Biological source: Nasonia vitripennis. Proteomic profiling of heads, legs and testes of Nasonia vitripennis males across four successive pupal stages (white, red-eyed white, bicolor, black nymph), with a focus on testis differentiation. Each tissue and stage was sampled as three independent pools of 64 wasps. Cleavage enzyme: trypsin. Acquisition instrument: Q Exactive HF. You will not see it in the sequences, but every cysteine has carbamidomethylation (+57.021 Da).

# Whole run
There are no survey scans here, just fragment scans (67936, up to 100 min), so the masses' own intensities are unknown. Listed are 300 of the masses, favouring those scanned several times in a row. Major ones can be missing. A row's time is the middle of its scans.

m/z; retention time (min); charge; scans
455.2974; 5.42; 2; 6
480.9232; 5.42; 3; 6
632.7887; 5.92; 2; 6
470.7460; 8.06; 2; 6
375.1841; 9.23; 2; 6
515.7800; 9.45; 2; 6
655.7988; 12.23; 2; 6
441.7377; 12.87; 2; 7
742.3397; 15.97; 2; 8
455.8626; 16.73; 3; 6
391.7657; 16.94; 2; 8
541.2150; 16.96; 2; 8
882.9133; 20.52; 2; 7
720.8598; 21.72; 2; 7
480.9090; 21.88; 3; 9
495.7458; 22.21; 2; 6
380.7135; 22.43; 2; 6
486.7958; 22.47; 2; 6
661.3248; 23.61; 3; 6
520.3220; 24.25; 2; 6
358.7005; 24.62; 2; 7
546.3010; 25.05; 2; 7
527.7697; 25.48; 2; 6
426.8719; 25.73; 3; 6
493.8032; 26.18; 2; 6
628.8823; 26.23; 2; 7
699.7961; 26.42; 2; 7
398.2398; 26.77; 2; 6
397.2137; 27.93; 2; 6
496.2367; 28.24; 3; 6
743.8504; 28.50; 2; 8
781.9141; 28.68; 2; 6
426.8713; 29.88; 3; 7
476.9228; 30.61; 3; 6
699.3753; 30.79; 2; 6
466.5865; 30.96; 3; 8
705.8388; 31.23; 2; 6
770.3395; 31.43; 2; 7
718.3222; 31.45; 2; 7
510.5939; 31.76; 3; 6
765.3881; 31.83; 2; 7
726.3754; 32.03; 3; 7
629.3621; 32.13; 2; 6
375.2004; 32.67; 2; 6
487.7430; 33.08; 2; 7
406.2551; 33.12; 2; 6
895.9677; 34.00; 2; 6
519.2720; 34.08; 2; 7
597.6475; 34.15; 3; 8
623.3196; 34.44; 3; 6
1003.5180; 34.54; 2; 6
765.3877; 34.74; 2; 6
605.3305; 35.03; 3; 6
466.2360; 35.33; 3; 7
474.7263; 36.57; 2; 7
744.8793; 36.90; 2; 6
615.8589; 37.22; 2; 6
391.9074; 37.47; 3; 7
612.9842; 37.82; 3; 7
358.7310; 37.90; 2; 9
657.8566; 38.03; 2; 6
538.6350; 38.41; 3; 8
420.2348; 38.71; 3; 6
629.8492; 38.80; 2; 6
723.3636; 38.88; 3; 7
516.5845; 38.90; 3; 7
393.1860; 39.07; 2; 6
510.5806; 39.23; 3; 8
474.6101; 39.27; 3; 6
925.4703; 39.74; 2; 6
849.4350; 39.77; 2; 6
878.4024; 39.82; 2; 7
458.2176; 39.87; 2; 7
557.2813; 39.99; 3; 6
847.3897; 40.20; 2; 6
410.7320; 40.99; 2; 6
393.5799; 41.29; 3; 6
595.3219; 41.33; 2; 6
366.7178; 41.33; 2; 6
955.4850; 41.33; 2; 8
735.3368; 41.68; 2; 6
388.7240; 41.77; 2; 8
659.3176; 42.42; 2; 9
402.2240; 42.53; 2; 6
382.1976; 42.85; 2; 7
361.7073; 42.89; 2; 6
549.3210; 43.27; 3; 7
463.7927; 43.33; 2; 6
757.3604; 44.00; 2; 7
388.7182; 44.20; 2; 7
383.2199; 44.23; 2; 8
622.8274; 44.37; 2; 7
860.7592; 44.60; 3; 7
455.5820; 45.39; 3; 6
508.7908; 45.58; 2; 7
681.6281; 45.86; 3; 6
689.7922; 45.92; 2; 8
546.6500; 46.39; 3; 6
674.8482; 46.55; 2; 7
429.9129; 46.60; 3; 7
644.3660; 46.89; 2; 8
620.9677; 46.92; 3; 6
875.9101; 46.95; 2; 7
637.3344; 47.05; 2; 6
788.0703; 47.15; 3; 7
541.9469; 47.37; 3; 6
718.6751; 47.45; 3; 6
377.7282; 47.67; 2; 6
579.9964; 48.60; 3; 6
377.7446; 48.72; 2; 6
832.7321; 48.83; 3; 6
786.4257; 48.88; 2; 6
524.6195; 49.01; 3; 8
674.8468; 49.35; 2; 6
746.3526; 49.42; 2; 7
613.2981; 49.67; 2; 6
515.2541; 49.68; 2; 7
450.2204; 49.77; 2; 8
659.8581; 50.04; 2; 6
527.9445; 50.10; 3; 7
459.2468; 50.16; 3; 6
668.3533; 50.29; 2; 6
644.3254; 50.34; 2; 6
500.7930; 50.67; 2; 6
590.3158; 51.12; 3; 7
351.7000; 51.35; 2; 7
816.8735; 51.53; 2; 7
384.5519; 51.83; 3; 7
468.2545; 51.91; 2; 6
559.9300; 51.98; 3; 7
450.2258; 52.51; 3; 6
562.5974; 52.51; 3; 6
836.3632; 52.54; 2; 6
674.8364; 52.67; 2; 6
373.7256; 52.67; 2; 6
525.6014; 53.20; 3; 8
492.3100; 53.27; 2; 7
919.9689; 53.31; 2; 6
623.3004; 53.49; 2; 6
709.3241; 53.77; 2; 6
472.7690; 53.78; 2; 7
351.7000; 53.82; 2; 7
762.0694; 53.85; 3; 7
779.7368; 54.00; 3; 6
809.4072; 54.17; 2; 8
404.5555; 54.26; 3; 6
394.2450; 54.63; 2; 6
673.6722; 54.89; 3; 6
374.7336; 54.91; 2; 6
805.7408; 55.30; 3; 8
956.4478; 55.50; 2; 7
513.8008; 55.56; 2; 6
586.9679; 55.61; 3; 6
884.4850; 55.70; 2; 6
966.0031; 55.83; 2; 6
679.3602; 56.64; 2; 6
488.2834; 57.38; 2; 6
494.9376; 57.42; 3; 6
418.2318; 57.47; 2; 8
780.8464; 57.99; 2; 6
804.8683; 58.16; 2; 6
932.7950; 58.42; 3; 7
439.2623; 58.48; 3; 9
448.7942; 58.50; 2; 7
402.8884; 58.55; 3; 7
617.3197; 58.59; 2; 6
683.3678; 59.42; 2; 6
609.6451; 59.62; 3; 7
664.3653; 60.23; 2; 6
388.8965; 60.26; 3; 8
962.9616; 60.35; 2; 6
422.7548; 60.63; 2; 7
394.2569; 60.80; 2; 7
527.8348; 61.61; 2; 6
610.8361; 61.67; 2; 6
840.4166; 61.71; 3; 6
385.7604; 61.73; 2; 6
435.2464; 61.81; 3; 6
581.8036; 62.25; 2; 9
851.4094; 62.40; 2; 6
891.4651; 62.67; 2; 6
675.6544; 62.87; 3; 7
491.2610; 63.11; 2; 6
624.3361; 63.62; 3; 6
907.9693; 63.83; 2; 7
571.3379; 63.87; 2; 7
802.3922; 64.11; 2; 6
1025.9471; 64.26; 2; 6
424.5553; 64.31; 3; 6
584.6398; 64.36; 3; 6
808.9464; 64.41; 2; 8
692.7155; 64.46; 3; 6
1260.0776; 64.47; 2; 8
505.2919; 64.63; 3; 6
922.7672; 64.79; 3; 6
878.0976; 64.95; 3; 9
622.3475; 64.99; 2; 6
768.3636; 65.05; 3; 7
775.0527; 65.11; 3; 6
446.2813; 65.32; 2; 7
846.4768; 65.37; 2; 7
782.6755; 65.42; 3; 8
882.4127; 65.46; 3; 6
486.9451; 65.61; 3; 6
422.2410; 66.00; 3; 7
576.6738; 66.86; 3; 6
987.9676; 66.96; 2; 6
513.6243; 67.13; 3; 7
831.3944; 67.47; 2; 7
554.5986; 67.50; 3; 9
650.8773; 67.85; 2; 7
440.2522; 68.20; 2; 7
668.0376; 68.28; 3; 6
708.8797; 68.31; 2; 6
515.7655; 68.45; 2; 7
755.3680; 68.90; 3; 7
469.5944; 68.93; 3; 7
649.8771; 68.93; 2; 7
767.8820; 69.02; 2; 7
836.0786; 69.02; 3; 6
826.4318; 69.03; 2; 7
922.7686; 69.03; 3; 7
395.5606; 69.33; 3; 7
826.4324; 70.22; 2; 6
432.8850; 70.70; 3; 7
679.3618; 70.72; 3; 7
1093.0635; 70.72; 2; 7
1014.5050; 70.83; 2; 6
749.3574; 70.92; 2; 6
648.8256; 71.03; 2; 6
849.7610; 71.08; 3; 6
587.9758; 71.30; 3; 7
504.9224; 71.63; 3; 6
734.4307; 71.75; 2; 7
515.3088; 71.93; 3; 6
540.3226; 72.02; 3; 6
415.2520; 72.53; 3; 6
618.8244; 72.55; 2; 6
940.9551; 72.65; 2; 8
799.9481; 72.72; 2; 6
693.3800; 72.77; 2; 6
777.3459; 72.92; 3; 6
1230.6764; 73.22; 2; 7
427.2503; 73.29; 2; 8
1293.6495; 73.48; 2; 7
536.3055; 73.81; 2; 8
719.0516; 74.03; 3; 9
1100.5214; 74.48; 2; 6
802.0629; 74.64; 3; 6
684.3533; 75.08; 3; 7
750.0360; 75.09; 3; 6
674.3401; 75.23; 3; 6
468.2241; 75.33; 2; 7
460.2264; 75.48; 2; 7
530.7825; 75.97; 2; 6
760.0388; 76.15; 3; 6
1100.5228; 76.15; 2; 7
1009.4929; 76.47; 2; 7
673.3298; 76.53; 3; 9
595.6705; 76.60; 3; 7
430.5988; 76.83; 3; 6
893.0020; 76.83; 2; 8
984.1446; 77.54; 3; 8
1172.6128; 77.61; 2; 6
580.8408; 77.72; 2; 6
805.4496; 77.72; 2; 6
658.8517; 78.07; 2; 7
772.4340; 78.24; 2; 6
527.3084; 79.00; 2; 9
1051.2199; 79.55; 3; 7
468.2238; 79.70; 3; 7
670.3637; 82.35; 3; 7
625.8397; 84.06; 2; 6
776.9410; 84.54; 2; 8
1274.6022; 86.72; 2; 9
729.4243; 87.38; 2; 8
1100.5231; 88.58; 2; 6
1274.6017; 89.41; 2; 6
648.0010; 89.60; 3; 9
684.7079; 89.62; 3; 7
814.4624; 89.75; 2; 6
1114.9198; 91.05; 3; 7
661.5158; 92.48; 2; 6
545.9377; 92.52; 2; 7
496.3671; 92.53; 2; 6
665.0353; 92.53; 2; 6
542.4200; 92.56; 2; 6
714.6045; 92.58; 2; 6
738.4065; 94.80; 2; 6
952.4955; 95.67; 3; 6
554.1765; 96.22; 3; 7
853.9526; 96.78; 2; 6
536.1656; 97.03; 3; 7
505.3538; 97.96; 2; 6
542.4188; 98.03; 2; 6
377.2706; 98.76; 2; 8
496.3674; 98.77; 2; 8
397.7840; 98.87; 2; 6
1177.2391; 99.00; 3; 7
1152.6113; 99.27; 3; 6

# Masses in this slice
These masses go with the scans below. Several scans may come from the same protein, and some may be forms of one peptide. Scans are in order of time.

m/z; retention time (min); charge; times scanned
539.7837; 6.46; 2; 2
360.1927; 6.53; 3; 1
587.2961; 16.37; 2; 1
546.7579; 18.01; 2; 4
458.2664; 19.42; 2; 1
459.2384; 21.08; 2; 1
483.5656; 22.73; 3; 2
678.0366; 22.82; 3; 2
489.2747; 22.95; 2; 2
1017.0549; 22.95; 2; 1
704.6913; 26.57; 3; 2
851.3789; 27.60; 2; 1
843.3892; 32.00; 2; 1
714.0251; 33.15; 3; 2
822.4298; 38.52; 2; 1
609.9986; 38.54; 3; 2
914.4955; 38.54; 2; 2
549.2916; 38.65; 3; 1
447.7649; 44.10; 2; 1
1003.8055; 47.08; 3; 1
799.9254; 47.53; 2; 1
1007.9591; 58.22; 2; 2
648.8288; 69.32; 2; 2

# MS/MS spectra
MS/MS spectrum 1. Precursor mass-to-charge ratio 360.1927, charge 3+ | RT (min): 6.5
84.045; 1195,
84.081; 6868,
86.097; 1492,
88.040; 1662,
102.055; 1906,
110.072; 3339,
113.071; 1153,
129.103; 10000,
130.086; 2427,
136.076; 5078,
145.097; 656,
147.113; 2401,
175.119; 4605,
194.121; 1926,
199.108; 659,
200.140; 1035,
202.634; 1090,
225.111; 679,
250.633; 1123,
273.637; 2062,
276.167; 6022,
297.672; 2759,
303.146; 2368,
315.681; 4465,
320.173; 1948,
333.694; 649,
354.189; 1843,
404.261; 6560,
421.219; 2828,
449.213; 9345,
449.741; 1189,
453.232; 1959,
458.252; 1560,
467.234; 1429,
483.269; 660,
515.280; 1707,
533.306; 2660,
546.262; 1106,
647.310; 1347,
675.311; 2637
Peaks accounted for: b3 = 449.213, K-17 immonium = 84.081, y3 = 404.261, y2 = 276.167, Y immonium = 136.076, y1 = 175.119, y5^2+ = 315.681, a3 = 421.219, y4 = 533.306, b5 = 675.311, b2-17 = 303.146, b4^2+ = 273.637, b2 = 320.173, y3-17^2+ = 194.121, E immonium = 102.055, p-18^3+ = 354.189, y7^2+ = 458.252, E-18 immonium = 84.045, y7-17^2+ = 449.741, b4 = 546.262, y3^2+ = 202.634, b3^2+ = 225.111
Assignment: YREPEKTR (confidence 0.99)

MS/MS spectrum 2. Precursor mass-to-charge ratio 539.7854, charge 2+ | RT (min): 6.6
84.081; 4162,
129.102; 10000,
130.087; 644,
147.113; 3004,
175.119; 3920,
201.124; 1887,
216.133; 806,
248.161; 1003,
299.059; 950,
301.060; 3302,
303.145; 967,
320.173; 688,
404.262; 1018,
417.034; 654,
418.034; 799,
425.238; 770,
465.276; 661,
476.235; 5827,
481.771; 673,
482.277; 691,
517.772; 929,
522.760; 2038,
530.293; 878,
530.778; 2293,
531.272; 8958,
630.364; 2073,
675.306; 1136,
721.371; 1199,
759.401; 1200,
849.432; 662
The same neutral mass as scan 1, at another charge and at about the same time. Recurring here: that scan's b2, b5, y1 and y3.
Peaks accounted for: p-17^2+ = 531.272, K-17 immonium = 84.081, y1 = 175.119, p-18^2+ = 530.778, y5 = 630.364, y6 = 759.401, b5 = 675.306, y3 = 404.262, b2-17 = 303.145, b2 = 320.173
Assignment: YREPEKTR (confidence 0.95)

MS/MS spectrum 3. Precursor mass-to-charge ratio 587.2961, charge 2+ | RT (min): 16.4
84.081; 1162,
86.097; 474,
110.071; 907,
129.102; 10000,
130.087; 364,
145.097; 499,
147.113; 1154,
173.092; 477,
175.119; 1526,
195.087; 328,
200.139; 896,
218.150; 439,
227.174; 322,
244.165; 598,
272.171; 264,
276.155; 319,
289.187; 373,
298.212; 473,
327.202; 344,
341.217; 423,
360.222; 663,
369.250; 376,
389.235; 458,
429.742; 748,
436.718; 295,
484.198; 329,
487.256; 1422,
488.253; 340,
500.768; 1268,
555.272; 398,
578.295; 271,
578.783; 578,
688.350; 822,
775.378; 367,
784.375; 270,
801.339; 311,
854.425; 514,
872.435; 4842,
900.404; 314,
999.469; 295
Peaks accounted for: y1 = 175.119, y8^2+ = 487.256, y7^2+ = 429.742, p-17^2+ = 578.783, a2 = 173.092, b8 = 900.404, b7 = 801.339, b9 = 999.469, p-18^2+ = 578.295
Assignment: AEDRAEEVVR (confidence 0.99)
Likely interfering peptide: TAKPSPSDIEK, charge 2, m/z 586.81; its peaks: y1 = 147.113, y2 = 276.155, y3 = 389.235, y6 = 688.350, y7 = 775.378, y8 = 872.435

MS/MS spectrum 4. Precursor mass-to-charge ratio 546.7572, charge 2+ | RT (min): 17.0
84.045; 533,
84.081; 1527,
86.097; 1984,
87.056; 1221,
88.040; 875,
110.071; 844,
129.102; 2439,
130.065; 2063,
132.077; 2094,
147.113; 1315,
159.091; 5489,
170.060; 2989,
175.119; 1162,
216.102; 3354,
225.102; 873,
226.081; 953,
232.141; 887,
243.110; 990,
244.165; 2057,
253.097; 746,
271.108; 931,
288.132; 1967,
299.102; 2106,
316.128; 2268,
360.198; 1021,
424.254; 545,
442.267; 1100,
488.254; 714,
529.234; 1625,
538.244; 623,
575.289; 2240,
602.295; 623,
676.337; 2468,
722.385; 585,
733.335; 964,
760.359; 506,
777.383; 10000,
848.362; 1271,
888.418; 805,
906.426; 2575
Peaks accounted for: y7 = 777.383, W immonium = 159.091, y8 = 906.426, y6 = 676.337, b2 = 316.128, y5 = 575.289, a2 = 288.132, y1 = 175.119, y3 = 360.198, y2 = 232.141, y8-18 = 888.418, y4 = 488.254, p-17^2+ = 538.244, E-18 immonium = 84.045, y7-17 = 760.359
Assignment: WETTSQQGR (confidence 0.99)

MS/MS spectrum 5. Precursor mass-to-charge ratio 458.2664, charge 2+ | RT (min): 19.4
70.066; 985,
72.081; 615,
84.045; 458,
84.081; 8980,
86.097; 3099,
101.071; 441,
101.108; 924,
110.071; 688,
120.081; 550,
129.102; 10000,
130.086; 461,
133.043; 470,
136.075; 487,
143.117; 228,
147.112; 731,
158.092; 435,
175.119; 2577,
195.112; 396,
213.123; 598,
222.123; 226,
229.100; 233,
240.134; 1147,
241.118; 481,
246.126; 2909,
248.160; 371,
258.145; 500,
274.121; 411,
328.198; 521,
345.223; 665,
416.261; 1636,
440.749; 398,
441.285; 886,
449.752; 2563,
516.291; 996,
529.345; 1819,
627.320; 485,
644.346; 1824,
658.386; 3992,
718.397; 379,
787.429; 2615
Peaks accounted for: K-17 immonium = 84.081, y6 = 658.386, L/I immonium = 86.097, y7 = 787.429, y1 = 175.119, p-17^2+ = 449.752, y5 = 529.345, y4 = 416.261, b2-18 = 240.134, a1 = 101.108, y3 = 345.223, y3-17 = 328.198, b2 = 258.145, b2-17 = 241.118, E-18 immonium = 84.045, y1-17 = 158.092
Assignment: KEEIAGIR (confidence 0.99)

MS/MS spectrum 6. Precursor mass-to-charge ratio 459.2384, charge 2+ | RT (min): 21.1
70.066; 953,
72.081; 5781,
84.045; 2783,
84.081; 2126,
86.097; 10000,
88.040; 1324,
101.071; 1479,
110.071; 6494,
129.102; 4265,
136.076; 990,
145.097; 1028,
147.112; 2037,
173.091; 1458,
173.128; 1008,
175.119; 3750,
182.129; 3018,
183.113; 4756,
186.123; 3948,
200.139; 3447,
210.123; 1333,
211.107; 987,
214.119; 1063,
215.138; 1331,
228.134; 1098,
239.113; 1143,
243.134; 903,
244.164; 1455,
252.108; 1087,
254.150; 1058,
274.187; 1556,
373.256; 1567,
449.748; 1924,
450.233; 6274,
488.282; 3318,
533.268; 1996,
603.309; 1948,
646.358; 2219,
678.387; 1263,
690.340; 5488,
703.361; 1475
Peaks accounted for: p-18^2+ = 450.233, V immonium = 72.081, y6 = 690.340, y1 = 175.119, a2 = 200.139, y4 = 488.282, Q-17 immonium = 84.045, y5 = 603.309, y3 = 373.256, y2 = 274.187, a1 = 101.071, b2-18 = 210.123, D immonium = 88.040, b2 = 228.134, b2-17 = 211.107
Assignment: QVSDDVVR (confidence 0.99)

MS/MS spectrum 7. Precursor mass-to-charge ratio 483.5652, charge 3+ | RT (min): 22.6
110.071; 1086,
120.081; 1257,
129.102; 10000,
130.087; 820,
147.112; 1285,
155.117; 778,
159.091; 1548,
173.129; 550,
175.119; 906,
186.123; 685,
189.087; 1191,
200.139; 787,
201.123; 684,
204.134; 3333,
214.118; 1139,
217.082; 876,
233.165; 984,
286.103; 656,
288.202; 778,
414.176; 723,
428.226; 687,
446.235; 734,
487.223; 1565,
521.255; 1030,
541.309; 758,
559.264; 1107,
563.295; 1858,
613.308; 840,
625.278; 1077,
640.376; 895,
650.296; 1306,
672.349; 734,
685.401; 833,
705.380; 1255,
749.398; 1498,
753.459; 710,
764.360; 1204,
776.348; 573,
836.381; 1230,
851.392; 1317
Peaks accounted for: y1-18 = 129.102, y2 = 204.134, y8^2+ = 487.223, W immonium = 159.091, y6 = 650.296, y1 = 147.112, F immonium = 120.081, y7 = 836.381, H immonium = 110.071, y10^2+ = 625.278, y5 = 521.255, b5 = 613.308, y1-17 = 130.087, b2 = 200.139, FEH internal = 414.176, y2-18 = 186.123
Assignment: AKFEHWETTDGK (confidence 0.99)

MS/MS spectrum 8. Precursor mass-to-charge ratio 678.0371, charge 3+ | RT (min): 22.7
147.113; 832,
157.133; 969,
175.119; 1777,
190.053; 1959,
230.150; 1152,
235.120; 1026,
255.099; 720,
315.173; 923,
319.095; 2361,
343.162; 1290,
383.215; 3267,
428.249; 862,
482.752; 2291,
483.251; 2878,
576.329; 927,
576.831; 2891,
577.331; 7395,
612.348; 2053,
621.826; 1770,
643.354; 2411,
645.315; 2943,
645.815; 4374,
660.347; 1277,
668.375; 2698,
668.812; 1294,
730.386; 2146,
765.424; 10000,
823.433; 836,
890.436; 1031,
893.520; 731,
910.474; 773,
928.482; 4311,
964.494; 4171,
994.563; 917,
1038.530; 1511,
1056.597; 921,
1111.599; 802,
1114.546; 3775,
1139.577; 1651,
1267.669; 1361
Peaks accounted for: y7 = 765.424, y7^2+ = 383.215, y6 = 668.375, b6 = 612.348, y1 = 175.119, b11 = 1139.577, b10 = 1038.530, b12 = 1267.669, b3 = 315.173, y9 = 994.563, b8 = 823.433, b9 = 910.474, y8 = 893.520
Assignment: TGRPVTPNSQTKPPVEAPR (confidence 0.99)

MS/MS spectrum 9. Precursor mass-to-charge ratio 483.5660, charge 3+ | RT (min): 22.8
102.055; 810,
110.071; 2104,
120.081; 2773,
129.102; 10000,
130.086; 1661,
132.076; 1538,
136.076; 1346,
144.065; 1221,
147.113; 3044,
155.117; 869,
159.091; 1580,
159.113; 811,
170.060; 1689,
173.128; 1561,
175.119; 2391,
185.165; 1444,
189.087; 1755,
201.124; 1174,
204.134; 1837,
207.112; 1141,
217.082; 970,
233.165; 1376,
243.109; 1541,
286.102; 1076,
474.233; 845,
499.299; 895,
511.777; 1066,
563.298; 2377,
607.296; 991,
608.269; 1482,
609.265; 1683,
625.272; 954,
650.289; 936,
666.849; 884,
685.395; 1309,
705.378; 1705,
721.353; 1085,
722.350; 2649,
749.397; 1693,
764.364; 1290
The same precursor as scan 7 and at about the same time. The peaks in common include that scan's y1, y2, y6 and y10^2+.
Peaks accounted for: y1-18 = 129.102, y1 = 147.113, F immonium = 120.081, H immonium = 110.071, y2 = 204.134, y1-17 = 130.086, W immonium = 159.091, y10^2+ = 625.272, y6 = 650.289, E immonium = 102.055
Assignment: AKFEHWETTDGK (confidence 0.90)

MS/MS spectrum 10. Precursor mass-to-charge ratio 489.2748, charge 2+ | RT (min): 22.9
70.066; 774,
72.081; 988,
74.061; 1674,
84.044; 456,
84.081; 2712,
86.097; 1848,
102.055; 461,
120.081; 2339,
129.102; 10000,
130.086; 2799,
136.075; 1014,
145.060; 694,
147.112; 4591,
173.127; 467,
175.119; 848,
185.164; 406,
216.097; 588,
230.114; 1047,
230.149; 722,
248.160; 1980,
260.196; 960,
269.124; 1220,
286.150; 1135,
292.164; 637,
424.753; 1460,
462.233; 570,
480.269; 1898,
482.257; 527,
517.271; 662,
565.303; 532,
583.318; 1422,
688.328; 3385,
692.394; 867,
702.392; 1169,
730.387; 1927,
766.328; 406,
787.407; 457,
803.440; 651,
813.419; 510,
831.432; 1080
Peaks accounted for: y1-18 = 129.102, y1 = 147.112, y1-17 = 130.086, K-17 immonium = 84.081, F immonium = 120.081, y2 = 248.160, b6 = 730.387, p-18^2+ = 480.269, L/I immonium = 86.097, T immonium = 74.061, y7^2+ = 424.753, b5 = 583.318, b2-17 = 269.124, a6 = 702.392, b2 = 286.150, b7 = 831.432, y6 = 692.394, P immonium = 70.066, y2-18 = 230.149, a7 = 803.440, b5^2+ = 292.164, b5-18 = 565.303, y4 = 482.257, b7-18 = 813.419, a1 = 102.055, E-18 immonium = 84.044
Assignment: ERPISFTK (confidence 0.99)

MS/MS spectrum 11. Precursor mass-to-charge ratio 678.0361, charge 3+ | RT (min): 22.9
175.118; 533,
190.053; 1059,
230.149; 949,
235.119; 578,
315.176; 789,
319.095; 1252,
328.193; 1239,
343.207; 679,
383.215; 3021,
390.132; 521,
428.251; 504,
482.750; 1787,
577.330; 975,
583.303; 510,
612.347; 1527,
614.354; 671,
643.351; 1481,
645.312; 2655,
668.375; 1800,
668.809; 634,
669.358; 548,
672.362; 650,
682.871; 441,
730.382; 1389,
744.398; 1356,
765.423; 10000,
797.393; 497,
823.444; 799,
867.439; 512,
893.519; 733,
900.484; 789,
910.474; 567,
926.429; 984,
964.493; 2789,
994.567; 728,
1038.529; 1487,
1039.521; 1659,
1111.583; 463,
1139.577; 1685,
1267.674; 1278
The same precursor as scan 8 and at about the same time. The peaks in common include scan 8's b11, b12, y1, y6, y7, y7^2+, y8 and y9.
Peaks accounted for: y7 = 765.423, y7^2+ = 383.215, y6 = 668.375, b11 = 1139.577, b6 = 612.347, b10 = 1038.529, b12 = 1267.674, TK internal = 230.149, b8 = 823.444, b3 = 315.176, y8 = 893.519, y9 = 994.567, y3 = 343.207, p-17^3+ = 672.362, b9 = 910.474, y1 = 175.118, a11 = 1111.583, b13^2+ = 682.871
Assignment: TGRPVTPNSQTKPPVEAPR (confidence 0.99)

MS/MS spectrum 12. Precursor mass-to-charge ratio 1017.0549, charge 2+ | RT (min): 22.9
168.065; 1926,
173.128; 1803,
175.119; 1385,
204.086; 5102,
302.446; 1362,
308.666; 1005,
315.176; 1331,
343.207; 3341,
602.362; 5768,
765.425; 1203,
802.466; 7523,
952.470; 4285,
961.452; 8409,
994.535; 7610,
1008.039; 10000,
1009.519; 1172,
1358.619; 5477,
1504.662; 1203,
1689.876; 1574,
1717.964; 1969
Peaks accounted for: p-17^2+ = 1008.039, y3 = 343.207, b16 = 1689.876, y1 = 175.119, b3 = 315.176, y7 = 765.425
Assignment: TGRPVTPNSQTKPPVEAPR picked at isotope +1 (confidence 0.60)

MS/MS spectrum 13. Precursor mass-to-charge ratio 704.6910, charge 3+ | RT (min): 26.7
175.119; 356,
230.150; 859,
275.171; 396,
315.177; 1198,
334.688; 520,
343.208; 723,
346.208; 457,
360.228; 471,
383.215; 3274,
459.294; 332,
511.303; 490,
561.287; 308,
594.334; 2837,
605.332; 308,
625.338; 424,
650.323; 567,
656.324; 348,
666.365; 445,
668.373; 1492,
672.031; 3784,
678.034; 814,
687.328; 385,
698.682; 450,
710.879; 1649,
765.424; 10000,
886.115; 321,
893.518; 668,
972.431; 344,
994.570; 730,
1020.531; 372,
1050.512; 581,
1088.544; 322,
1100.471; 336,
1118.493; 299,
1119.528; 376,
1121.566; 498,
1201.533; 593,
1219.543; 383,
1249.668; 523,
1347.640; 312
Against scan 8, the neutral mass is about 79.96 Da heavier. Recurring here: that scan's b3, y1, y6, y7, y7^2+, y8 and y9. Moved by the same mass: scan 8's b10 to 1118.493, b11 to 1219.543, b12 to 1347.640.
Peaks accounted for: y7 = 765.424, p-98^3+ = 672.031, y7^2+ = 383.215, b6-98 = 594.334, y13^2+ = 710.879, y6 = 668.373, b3 = 315.177, TK internal = 230.150, y9 = 994.570, y3 = 343.208, y8 = 893.518, b11-18 = 1201.533, b12-98 = 1249.668, y6^2+ = 334.688, b11-98 = 1121.566, b5 = 511.303, p-18^3+ = 698.682, b12-98^2+ = 625.338, b11 = 1219.543, y1 = 175.119, b9-18 = 972.431, b12 = 1347.640, y11^2+ = 605.332, b11-98^2+ = 561.287, b10 = 1118.493
Assignment: TGRPVT[Phospho]PNSQTKPPVEAPR (confidence 0.98)

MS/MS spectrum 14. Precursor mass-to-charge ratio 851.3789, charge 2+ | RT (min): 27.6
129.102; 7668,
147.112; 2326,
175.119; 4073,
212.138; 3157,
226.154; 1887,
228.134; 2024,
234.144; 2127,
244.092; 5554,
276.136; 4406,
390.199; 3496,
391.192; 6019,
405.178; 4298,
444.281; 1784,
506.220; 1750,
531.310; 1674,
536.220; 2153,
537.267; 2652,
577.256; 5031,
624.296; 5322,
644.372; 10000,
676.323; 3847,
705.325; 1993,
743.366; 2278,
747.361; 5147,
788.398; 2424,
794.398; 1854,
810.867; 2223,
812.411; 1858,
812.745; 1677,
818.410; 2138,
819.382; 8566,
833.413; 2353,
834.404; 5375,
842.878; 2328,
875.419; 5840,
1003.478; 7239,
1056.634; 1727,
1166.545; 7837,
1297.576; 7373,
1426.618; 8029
Peaks accounted for: p-64^2+ = 819.382, y12 = 1426.618, y10 = 1166.545, y11 = 1297.576, y9 = 1003.478, y3 = 391.192, y8 = 875.419, y7 = 747.361, y5 = 577.256, b2 = 276.136, b3 = 405.178, y1 = 175.119, y6 = 676.323, b2-64 = 212.138, b4 = 536.220, y4 = 506.220
Assignment: M[Oxidation]KEMYQQAVADSER (confidence 0.99)

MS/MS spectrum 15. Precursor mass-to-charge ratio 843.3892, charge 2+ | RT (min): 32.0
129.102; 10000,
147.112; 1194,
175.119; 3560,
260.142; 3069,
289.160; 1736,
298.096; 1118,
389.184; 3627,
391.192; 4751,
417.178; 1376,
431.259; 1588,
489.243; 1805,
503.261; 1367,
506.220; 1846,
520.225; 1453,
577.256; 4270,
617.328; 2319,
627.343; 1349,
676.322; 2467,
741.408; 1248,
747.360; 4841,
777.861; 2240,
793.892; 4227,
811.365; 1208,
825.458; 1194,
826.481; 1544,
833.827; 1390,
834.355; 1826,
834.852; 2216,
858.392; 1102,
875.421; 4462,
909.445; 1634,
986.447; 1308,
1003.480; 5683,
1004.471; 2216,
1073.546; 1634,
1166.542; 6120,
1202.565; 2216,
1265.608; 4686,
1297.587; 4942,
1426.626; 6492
Compared with scan 14, the neutral mass is about 15.98 Da lighter. Recurring here: that scan's y5, y6, y7, y8, y9, y10, y11 and y12.
Peaks accounted for: y12 = 1426.626, y10 = 1166.542, y9 = 1003.480, y11 = 1297.587, y7 = 747.360, y3 = 391.192, y8 = 875.421, y5 = 577.256, b3 = 389.184, y1 = 175.119, b2 = 260.142, y6 = 676.322, y13^2+ = 777.861, y4 = 506.220, b4 = 520.225, y9-17 = 986.447, y8-17 = 858.392
Assignment: MKEMYQQAVADSER (confidence 0.90)

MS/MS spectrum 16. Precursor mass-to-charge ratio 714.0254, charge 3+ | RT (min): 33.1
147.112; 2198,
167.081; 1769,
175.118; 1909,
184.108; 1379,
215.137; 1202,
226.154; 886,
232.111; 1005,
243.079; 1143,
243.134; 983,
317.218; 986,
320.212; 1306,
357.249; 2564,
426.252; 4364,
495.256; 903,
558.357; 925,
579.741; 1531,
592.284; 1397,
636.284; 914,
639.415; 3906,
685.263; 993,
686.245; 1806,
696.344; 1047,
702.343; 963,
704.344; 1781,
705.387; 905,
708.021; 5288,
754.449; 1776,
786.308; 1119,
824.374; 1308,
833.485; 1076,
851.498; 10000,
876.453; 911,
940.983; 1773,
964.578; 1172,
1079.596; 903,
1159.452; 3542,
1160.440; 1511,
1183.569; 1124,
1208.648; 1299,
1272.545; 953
Peaks accounted for: y8 = 851.498, p-18^3+ = 708.021, y8^2+ = 426.252, y6 = 639.415, b10-17 = 1159.452, y3 = 357.249, y1 = 147.112, b6-17 = 686.245, y7 = 754.449, y17^2+ = 940.983, b10-18^2+ = 579.741, y6^2+ = 320.212, y11 = 1208.648, y9 = 964.578, b2-17 = 243.079, b7-18 = 786.308, y8-18 = 833.485, a2 = 232.111, b6-18 = 685.263, b11-17 = 1272.545, b11-18^2+ = 636.284, y16^2+ = 876.453, PDGPK internal = 495.256, y10 = 1079.596, PK internal = 226.154
Assignment: QMEENATKEDLPDGPKPLK (confidence 0.99)

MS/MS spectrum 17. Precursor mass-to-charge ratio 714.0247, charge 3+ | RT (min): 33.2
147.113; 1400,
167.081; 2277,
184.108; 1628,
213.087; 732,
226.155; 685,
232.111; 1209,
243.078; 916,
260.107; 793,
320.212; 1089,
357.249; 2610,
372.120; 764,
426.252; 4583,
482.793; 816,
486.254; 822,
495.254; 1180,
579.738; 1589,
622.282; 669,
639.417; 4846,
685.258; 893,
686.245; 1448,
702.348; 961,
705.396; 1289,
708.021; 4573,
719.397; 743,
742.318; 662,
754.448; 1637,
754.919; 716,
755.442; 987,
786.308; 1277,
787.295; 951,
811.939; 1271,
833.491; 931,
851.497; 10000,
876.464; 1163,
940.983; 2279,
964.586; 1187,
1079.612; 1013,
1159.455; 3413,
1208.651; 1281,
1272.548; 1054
The same precursor as scan 16 and at about the same time. The peaks in common include scan 16's y7, y8, y8^2+, y9, y10, y11, y16^2+ and y17^2+.
Peaks accounted for: y8 = 851.497, y6 = 639.417, y8^2+ = 426.252, p-18^3+ = 708.021, b10-17 = 1159.455, y3 = 357.249, y17^2+ = 940.983, y7 = 754.448, b10-18^2+ = 579.738, b6-17 = 686.245, y1 = 147.113, y11 = 1208.651, b7-18 = 786.308, y15^2+ = 811.939, a2 = 232.111, y9 = 964.586, PDGPK internal = 495.254, y16^2+ = 876.464, y6^2+ = 320.212, b11-17 = 1272.548, y10 = 1079.612, b7-17 = 787.295, y8-18 = 833.491, b2-17 = 243.078, b6-18 = 685.258, KEDL internal = 486.254, y9^2+ = 482.793, b2 = 260.107, b3-17 = 372.120, y13^2+ = 719.397, PD internal = 213.087, y14^2+ = 754.919, PK internal = 226.155, b13-18^2+ = 742.318
Assignment: QMEENATKEDLPDGPKPLK (confidence 0.99)

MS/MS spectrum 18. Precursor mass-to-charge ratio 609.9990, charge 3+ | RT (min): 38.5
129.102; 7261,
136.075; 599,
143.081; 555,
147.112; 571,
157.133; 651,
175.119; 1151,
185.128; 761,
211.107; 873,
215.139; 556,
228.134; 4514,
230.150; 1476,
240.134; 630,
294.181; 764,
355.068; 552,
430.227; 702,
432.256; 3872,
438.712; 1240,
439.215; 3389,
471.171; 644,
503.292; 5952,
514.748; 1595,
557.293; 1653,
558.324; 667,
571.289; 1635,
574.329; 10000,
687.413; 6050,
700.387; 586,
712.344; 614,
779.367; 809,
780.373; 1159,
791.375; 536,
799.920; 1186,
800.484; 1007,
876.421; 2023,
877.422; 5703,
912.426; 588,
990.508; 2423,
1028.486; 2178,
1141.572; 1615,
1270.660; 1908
Peaks accounted for: y6 = 574.329, y7 = 687.413, y5 = 503.292, y4 = 432.256, b9 = 1028.486, y12 = 1270.660, b10^2+ = 571.289, b10 = 1141.572, b9^2+ = 514.748, b2 = 230.150, y15^2+ = 799.920, y1 = 175.119, LA internal = 185.128, b4 = 430.227, b5 = 558.324, LA-28 internal = 157.133, PDEE internal = 471.171, AA internal = 143.081
Assignment: TKAEKPDEEILAAGISR (confidence 0.99)

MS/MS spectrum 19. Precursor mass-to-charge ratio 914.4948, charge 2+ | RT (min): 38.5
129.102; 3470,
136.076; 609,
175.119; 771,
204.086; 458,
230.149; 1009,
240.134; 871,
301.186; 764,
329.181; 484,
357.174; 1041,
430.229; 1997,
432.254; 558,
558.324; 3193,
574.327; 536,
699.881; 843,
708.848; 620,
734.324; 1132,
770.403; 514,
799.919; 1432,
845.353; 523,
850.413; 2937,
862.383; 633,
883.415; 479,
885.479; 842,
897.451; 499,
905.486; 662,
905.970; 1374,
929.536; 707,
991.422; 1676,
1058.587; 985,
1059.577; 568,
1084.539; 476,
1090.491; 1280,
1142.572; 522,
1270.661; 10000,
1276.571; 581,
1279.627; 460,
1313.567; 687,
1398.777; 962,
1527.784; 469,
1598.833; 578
The same neutral mass as scan 18, at another charge and at about the same time. The peaks in common include scan 18's b2, b4, b5, y1, y4, y6, y12 and y15^2+.
Peaks accounted for: y12 = 1270.661, b5 = 558.324, b4 = 430.229, y15^2+ = 799.919, p-17^2+ = 905.970, b2 = 230.149, y10 = 1058.587, y13^2+ = 699.881, y1 = 175.119, b3 = 301.186, y9 = 929.536, p-18^2+ = 905.486, y15 = 1598.833, y4 = 432.254, y6 = 574.327, b7 = 770.403, KAE internal = 329.181, y14 = 1527.784
Assignment: TKAEKPDEEILAAGISR (confidence 0.99)

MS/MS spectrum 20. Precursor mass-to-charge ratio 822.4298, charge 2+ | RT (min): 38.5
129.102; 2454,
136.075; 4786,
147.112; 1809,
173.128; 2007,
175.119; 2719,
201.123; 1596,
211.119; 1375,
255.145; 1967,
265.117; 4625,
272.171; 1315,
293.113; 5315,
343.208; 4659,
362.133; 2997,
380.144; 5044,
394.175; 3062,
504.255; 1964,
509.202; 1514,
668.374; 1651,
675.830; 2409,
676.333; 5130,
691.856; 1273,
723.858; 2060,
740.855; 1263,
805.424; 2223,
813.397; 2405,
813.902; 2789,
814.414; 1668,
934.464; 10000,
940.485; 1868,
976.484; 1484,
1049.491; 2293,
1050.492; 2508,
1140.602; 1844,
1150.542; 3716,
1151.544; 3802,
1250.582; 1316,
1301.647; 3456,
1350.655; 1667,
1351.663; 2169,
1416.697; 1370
Peaks accounted for: y3 = 343.208, b12 = 1301.647, y1 = 175.119, y2-17 = 255.145, b4 = 504.255, y9 = 940.485, y11 = 1140.602, y6 = 668.374, b9 = 976.484, b2-17 = 211.119, y13 = 1416.697, y2 = 272.171
Assignment: ARFESLGSQPVEAPR (confidence 0.99)
Likely interfering peptide: YESLTDPSKLDSCK, charge 2, m/z 821.89; its peaks: y1 = 147.112, b2 = 293.113, b3 = 380.144, y3 = 394.175, y4 = 509.202, y8 = 934.464, y9 = 1049.491, y10 = 1150.542, y12 = 1350.655

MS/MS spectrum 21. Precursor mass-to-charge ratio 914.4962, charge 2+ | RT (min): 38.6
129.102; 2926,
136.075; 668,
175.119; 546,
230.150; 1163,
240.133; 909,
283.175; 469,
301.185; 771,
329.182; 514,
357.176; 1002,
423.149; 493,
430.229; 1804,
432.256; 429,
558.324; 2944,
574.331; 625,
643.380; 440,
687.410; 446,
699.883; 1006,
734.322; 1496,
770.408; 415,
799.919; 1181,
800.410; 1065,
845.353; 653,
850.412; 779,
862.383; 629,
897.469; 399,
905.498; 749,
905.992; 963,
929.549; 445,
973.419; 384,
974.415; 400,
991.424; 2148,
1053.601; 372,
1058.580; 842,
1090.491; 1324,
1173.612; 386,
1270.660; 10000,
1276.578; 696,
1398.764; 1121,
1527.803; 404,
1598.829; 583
Same neutral mass as scan 18, at another charge and at about the same time. Shared peaks include scan 18's b4, b5, y1, y4, y6, y7, y12 and y15^2+.
Peaks accounted for: y12 = 1270.660, b5 = 558.324, b4 = 430.229, y15^2+ = 799.919, b2 = 230.150, y13 = 1398.764, y13^2+ = 699.883, p-17^2+ = 905.992, y10 = 1058.580, b3 = 301.185, p-18^2+ = 905.498, y6 = 574.331, y15 = 1598.829, y1 = 175.119, KAE internal = 329.182, b3-18 = 283.175, y7 = 687.410, y9 = 929.549, y4 = 432.256, b7 = 770.408, y14 = 1527.803, y11 = 1173.612
Assignment: TKAEKPDEEILAAGISR (confidence 0.99)

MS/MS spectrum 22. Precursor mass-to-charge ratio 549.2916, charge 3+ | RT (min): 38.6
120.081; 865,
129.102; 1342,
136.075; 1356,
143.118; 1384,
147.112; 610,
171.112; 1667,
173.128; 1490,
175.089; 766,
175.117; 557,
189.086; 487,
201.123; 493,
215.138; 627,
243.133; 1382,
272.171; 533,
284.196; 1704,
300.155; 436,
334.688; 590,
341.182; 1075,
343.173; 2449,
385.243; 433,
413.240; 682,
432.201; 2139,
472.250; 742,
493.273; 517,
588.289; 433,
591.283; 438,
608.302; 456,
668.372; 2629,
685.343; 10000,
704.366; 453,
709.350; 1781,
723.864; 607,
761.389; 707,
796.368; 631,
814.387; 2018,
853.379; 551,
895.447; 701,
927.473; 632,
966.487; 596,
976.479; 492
Peaks accounted for: y6 = 668.372, F immonium = 120.081, y4 = 472.250, b7 = 761.389, y6^2+ = 334.688, y1 = 175.117, y2 = 272.171, b9 = 976.479, b6 = 704.366, b5 = 591.283
Assignment: ARFESLGSQPVEAPR picked at isotope +2 (confidence 0.99)

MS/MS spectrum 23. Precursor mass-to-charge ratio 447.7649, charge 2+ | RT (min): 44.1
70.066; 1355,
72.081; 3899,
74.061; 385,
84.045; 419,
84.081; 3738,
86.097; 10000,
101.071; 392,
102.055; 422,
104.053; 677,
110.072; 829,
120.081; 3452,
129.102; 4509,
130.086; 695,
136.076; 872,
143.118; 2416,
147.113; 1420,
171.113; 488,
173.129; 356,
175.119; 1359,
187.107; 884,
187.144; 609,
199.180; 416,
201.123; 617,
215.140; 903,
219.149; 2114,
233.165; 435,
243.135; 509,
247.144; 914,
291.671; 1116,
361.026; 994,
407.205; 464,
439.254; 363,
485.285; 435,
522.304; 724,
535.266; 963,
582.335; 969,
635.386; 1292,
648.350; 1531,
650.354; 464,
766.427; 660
Peaks accounted for: L/I immonium = 86.097, K-17 immonium = 84.081, F immonium = 120.081, y1 = 175.119, y5 = 635.386, y4 = 522.304, M immonium = 104.053, y6 = 766.427, p-17^2+ = 439.254
Assignment: KMLSIFR (confidence 0.98)

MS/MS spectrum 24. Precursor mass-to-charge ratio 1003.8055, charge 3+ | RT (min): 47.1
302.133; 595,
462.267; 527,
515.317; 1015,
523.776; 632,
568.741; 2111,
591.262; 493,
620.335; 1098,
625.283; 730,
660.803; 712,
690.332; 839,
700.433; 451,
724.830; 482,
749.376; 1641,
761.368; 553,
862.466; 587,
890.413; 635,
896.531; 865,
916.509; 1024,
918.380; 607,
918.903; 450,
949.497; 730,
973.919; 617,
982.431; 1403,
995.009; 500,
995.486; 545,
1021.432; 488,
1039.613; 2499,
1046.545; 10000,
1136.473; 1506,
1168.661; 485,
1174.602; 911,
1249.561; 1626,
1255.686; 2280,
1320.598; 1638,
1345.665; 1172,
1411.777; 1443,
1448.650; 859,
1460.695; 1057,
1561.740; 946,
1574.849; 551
Peaks accounted for: y10 = 1046.545, b10^2+ = 568.741, y7 = 749.376, b12 = 1320.598, b11 = 1249.561, b10 = 1136.473, b18^2+ = 982.431, y13 = 1345.665, y6 = 620.335, y14 = 1460.695, y15 = 1561.740, y11 = 1174.602, b13 = 1448.650, b6 = 690.332, b11^2+ = 625.283, y9 = 949.497, b12^2+ = 660.803, b8 = 890.413, y10^2+ = 523.776, b18-17^2+ = 973.919, y8 = 862.466, b7 = 761.368, y4 = 462.267, b5 = 591.262, b13^2+ = 724.830
Assignment: TTNHHVAEMDIAQTDGNQPSIESASSLR (confidence 0.99)

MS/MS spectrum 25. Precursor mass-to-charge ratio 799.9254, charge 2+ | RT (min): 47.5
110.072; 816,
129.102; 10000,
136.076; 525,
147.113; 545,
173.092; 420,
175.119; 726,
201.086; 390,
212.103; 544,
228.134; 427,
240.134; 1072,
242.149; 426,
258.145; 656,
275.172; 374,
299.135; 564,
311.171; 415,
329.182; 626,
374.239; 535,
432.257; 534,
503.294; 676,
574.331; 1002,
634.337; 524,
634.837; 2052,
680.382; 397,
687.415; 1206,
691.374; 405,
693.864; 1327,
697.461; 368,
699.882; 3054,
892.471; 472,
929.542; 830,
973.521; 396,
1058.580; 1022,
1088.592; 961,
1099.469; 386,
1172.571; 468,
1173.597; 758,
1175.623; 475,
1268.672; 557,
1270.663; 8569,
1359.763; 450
Compared with scan 19, the neutral mass is about 229.14 Da lighter. Recurring here: that scan's y1, y4, y6, y9, y10, y12 and y13^2+. Moved by the same mass: that scan's b4 to 201.086 (b2 here), b5 to 329.182 (b3 here).
Peaks accounted for: y12 = 1270.663, y13^2+ = 699.882, y7 = 687.415, EK-18 internal = 240.134, y10 = 1058.580, y6 = 574.331, y9 = 929.542, y1 = 175.119, y5 = 503.294, EK internal = 258.145, b3 = 329.182, y4 = 432.257, AGI internal = 242.149, a2 = 173.092, b3-18 = 311.171, y13-17^2+ = 691.374, b2 = 201.086
Assignment: AEKPDEEILAAGISR (confidence 0.99)

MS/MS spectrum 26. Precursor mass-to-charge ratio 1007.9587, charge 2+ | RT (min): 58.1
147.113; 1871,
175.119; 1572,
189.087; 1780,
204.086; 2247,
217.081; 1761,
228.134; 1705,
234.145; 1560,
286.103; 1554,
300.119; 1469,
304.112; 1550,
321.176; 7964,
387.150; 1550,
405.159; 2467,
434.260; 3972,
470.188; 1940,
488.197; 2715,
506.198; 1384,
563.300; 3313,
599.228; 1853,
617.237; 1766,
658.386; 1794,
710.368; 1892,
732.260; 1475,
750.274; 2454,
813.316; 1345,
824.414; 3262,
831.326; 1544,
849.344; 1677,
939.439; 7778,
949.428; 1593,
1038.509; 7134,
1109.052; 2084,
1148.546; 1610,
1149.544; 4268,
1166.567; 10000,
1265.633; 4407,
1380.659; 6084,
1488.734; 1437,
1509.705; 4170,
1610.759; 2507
Peaks accounted for: y10 = 1166.567, y3 = 321.176, y8 = 939.439, y9 = 1038.509, y12 = 1380.659, y11 = 1265.633, y10-17 = 1149.544, y13 = 1509.705, y4 = 434.260, y5 = 563.300, y7 = 824.414, b5-18 = 488.197, y14 = 1610.759, b4 = 405.159, b7 = 750.274, y6 = 710.368, y1 = 147.113, b2 = 189.087, b6-18 = 617.237, TD internal = 217.081, VQ internal = 228.134, b8 = 849.344, y10-18 = 1148.546, y2 = 234.145, b3-18 = 286.103, b3 = 304.112, b4-18 = 387.150, b7-18 = 732.260
Assignment: STDTTEDVQVDNFEISSK (confidence 0.99)

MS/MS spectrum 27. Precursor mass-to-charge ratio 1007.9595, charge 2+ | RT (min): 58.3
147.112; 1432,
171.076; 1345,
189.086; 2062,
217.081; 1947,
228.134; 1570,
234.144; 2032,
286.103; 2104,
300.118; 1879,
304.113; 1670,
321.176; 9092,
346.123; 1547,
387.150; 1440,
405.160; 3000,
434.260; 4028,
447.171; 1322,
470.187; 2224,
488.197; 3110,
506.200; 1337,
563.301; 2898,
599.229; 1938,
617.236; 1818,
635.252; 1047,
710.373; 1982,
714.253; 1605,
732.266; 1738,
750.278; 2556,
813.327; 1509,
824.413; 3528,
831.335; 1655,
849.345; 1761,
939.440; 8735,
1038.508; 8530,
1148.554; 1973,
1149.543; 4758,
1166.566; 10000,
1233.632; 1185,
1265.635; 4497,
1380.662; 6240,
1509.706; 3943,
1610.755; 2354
Same precursor as scan 26 and at about the same time. Recurring here: that scan's y7, y8, y9, y10, y11, y12, y13 and y14.
Peaks accounted for: y10 = 1166.566, y3 = 321.176, y8 = 939.440, y9 = 1038.508, y12 = 1380.662, y10-17 = 1149.543, y11 = 1265.635, y4 = 434.260, y13 = 1509.706, y7 = 824.413, b5-18 = 488.197, b4 = 405.160, y5 = 563.301, b7 = 750.278, y14 = 1610.755, b3-18 = 286.103, b2 = 189.086, y2 = 234.144, y6 = 710.373, y10-18 = 1148.554, TD internal = 217.081, b6-18 = 617.236, b8 = 849.345, b7-18 = 732.266, b3 = 304.113, b8-18 = 831.335, VQ internal = 228.134, TED internal = 346.123, b4-18 = 387.150, y1 = 147.112, b2-18 = 171.076, DTTE internal = 447.171, b6 = 635.252
Assignment: STDTTEDVQVDNFEISSK (confidence 0.99)

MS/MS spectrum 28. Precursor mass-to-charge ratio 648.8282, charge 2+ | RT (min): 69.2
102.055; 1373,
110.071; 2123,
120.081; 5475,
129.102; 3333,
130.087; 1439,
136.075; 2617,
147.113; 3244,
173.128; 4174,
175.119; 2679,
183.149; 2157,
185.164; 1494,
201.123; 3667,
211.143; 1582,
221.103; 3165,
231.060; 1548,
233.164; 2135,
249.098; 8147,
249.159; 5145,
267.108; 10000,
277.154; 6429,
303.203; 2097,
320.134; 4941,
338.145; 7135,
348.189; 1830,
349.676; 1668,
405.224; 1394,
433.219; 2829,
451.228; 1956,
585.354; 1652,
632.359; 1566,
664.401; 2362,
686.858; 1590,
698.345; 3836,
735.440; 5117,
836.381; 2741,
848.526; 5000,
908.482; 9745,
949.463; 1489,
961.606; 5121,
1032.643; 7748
Peaks accounted for: F immonium = 120.081, a2 = 173.128, b2 = 201.123, y1-18 = 129.102, y1 = 147.113, b7 = 836.381, b3 = 348.189, y9 = 949.463, y1-17 = 130.087, E immonium = 102.055
Assignment: SLFLEMDATAAK (confidence 0.90)

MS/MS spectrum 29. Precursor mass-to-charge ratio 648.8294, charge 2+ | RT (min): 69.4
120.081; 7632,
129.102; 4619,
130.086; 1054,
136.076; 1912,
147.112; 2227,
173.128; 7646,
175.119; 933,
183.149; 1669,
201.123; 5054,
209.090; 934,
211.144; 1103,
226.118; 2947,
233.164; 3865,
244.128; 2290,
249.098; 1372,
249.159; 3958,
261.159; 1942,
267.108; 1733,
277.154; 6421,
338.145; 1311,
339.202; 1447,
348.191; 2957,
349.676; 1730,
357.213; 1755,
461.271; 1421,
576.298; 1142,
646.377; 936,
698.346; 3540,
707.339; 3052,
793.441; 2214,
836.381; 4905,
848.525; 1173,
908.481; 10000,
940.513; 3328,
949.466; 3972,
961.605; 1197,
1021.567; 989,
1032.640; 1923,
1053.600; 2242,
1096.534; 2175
The same precursor as scan 28 and at about the same time. Shared peaks include scan 28's b2, b3, b7, y1 and y9.
Peaks accounted for: a2 = 173.128, F immonium = 120.081, b2 = 201.123, b7 = 836.381, y1-18 = 129.102, y9 = 949.466, y7 = 707.339, b3 = 348.191, ATA-18 internal = 226.118, ATA internal = 244.128, y1 = 147.112, y10 = 1096.534, b4 = 461.271, y6 = 576.298, y1-17 = 130.086
Assignment: SLFLEMDATAAK (confidence 0.99)

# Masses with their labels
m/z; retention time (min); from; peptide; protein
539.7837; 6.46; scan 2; YREPEKTR; LIM zinc-binding domain-containing protein (A0A7M7QIR6)
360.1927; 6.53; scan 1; YREPEKTR; LIM zinc-binding domain-containing protein (A0A7M7QIR6)
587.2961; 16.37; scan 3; AEDRAEEVVR; LIM zinc-binding domain-containing protein (A0A7M7QIR6)
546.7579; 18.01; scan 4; WETTSQQGR; LIM zinc-binding domain-containing protein (A0A7M7QIR6)
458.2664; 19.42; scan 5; KEEIAGIR; LIM zinc-binding domain-containing protein (A0A7M7QIR6)
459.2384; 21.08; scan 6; QVSDDVVR; LIM zinc-binding domain-containing protein (A0A7M7QIR6)
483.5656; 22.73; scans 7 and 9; AKFEHWETTDGK; LIM zinc-binding domain-containing protein (A0A7M7QIR6)
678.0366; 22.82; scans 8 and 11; TGRPVTPNSQTKPPVEAPR; LIM zinc-binding domain-containing protein (A0A7M7QIR6)
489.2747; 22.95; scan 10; ERPISFTK; LIM zinc-binding domain-containing protein (A0A7M7QIR6)
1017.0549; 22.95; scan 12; TGRPVTPNSQTKPPVEAPR picked at isotope +1 (uncertain); LIM zinc-binding domain-containing protein (A0A7M7QIR6), if the peptide is right
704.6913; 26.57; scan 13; TGRPVT[Phospho]PNSQTKPPVEAPR; LIM zinc-binding domain-containing protein (A0A7M7QIR6)
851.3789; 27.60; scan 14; M[Oxidation]KEMYQQAVADSER; LIM zinc-binding domain-containing protein (A0A7M7QIR6)
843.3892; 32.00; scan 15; MKEMYQQAVADSER; LIM zinc-binding domain-containing protein (A0A7M7QIR6)
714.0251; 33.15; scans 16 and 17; QMEENATKEDLPDGPKPLK; LIM zinc-binding domain-containing protein (A0A7M7QIR6)
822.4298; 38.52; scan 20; ARFESLGSQPVEAPR; LIM zinc-binding domain-containing protein (A0A7M7QIR6)
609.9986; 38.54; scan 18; TKAEKPDEEILAAGISR; LIM zinc-binding domain-containing protein (A0A7M7QIR6)
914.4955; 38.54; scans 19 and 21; TKAEKPDEEILAAGISR; LIM zinc-binding domain-containing protein (A0A7M7QIR6)
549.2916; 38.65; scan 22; ARFESLGSQPVEAPR picked at isotope +2; LIM zinc-binding domain-containing protein (A0A7M7QIR6)
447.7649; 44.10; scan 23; KMLSIFR; LIM zinc-binding domain-containing protein (A0A7M7QIR6)
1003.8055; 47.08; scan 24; TTNHHVAEMDIAQTDGNQPSIESASSLR; LIM zinc-binding domain-containing protein (A0A7M7QIR6)
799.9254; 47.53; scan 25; AEKPDEEILAAGISR; LIM zinc-binding domain-containing protein (A0A7M7QIR6)
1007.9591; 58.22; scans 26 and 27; STDTTEDVQVDNFEISSK; LIM zinc-binding domain-containing protein (A0A7M7QIR6)
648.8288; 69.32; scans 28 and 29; SLFLEMDATAAK; LIM zinc-binding domain-containing protein (A0A7M7QIR6)

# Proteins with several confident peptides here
- Scans 1, 2, 3, 4, 5, 6, 7, 8, 9, 10, 11, 13, 14, 15, 16, 17, 18, 19, 20, 21, 22, 23, 24, 25, 26, 27, 28 and 29: 17 peptides of LIM zinc-binding domain-containing protein (A0A7M7QIR6). These scans cover residues 998-1005, 1013-1021, 1030-1037, 1049-1062, 1105-1121, 1125-1155, 1165-1190, 1197-1204, 1235-1244, 1250-1275 and 1338-1392 of its 1511 residues. Scan 12 may belong here too.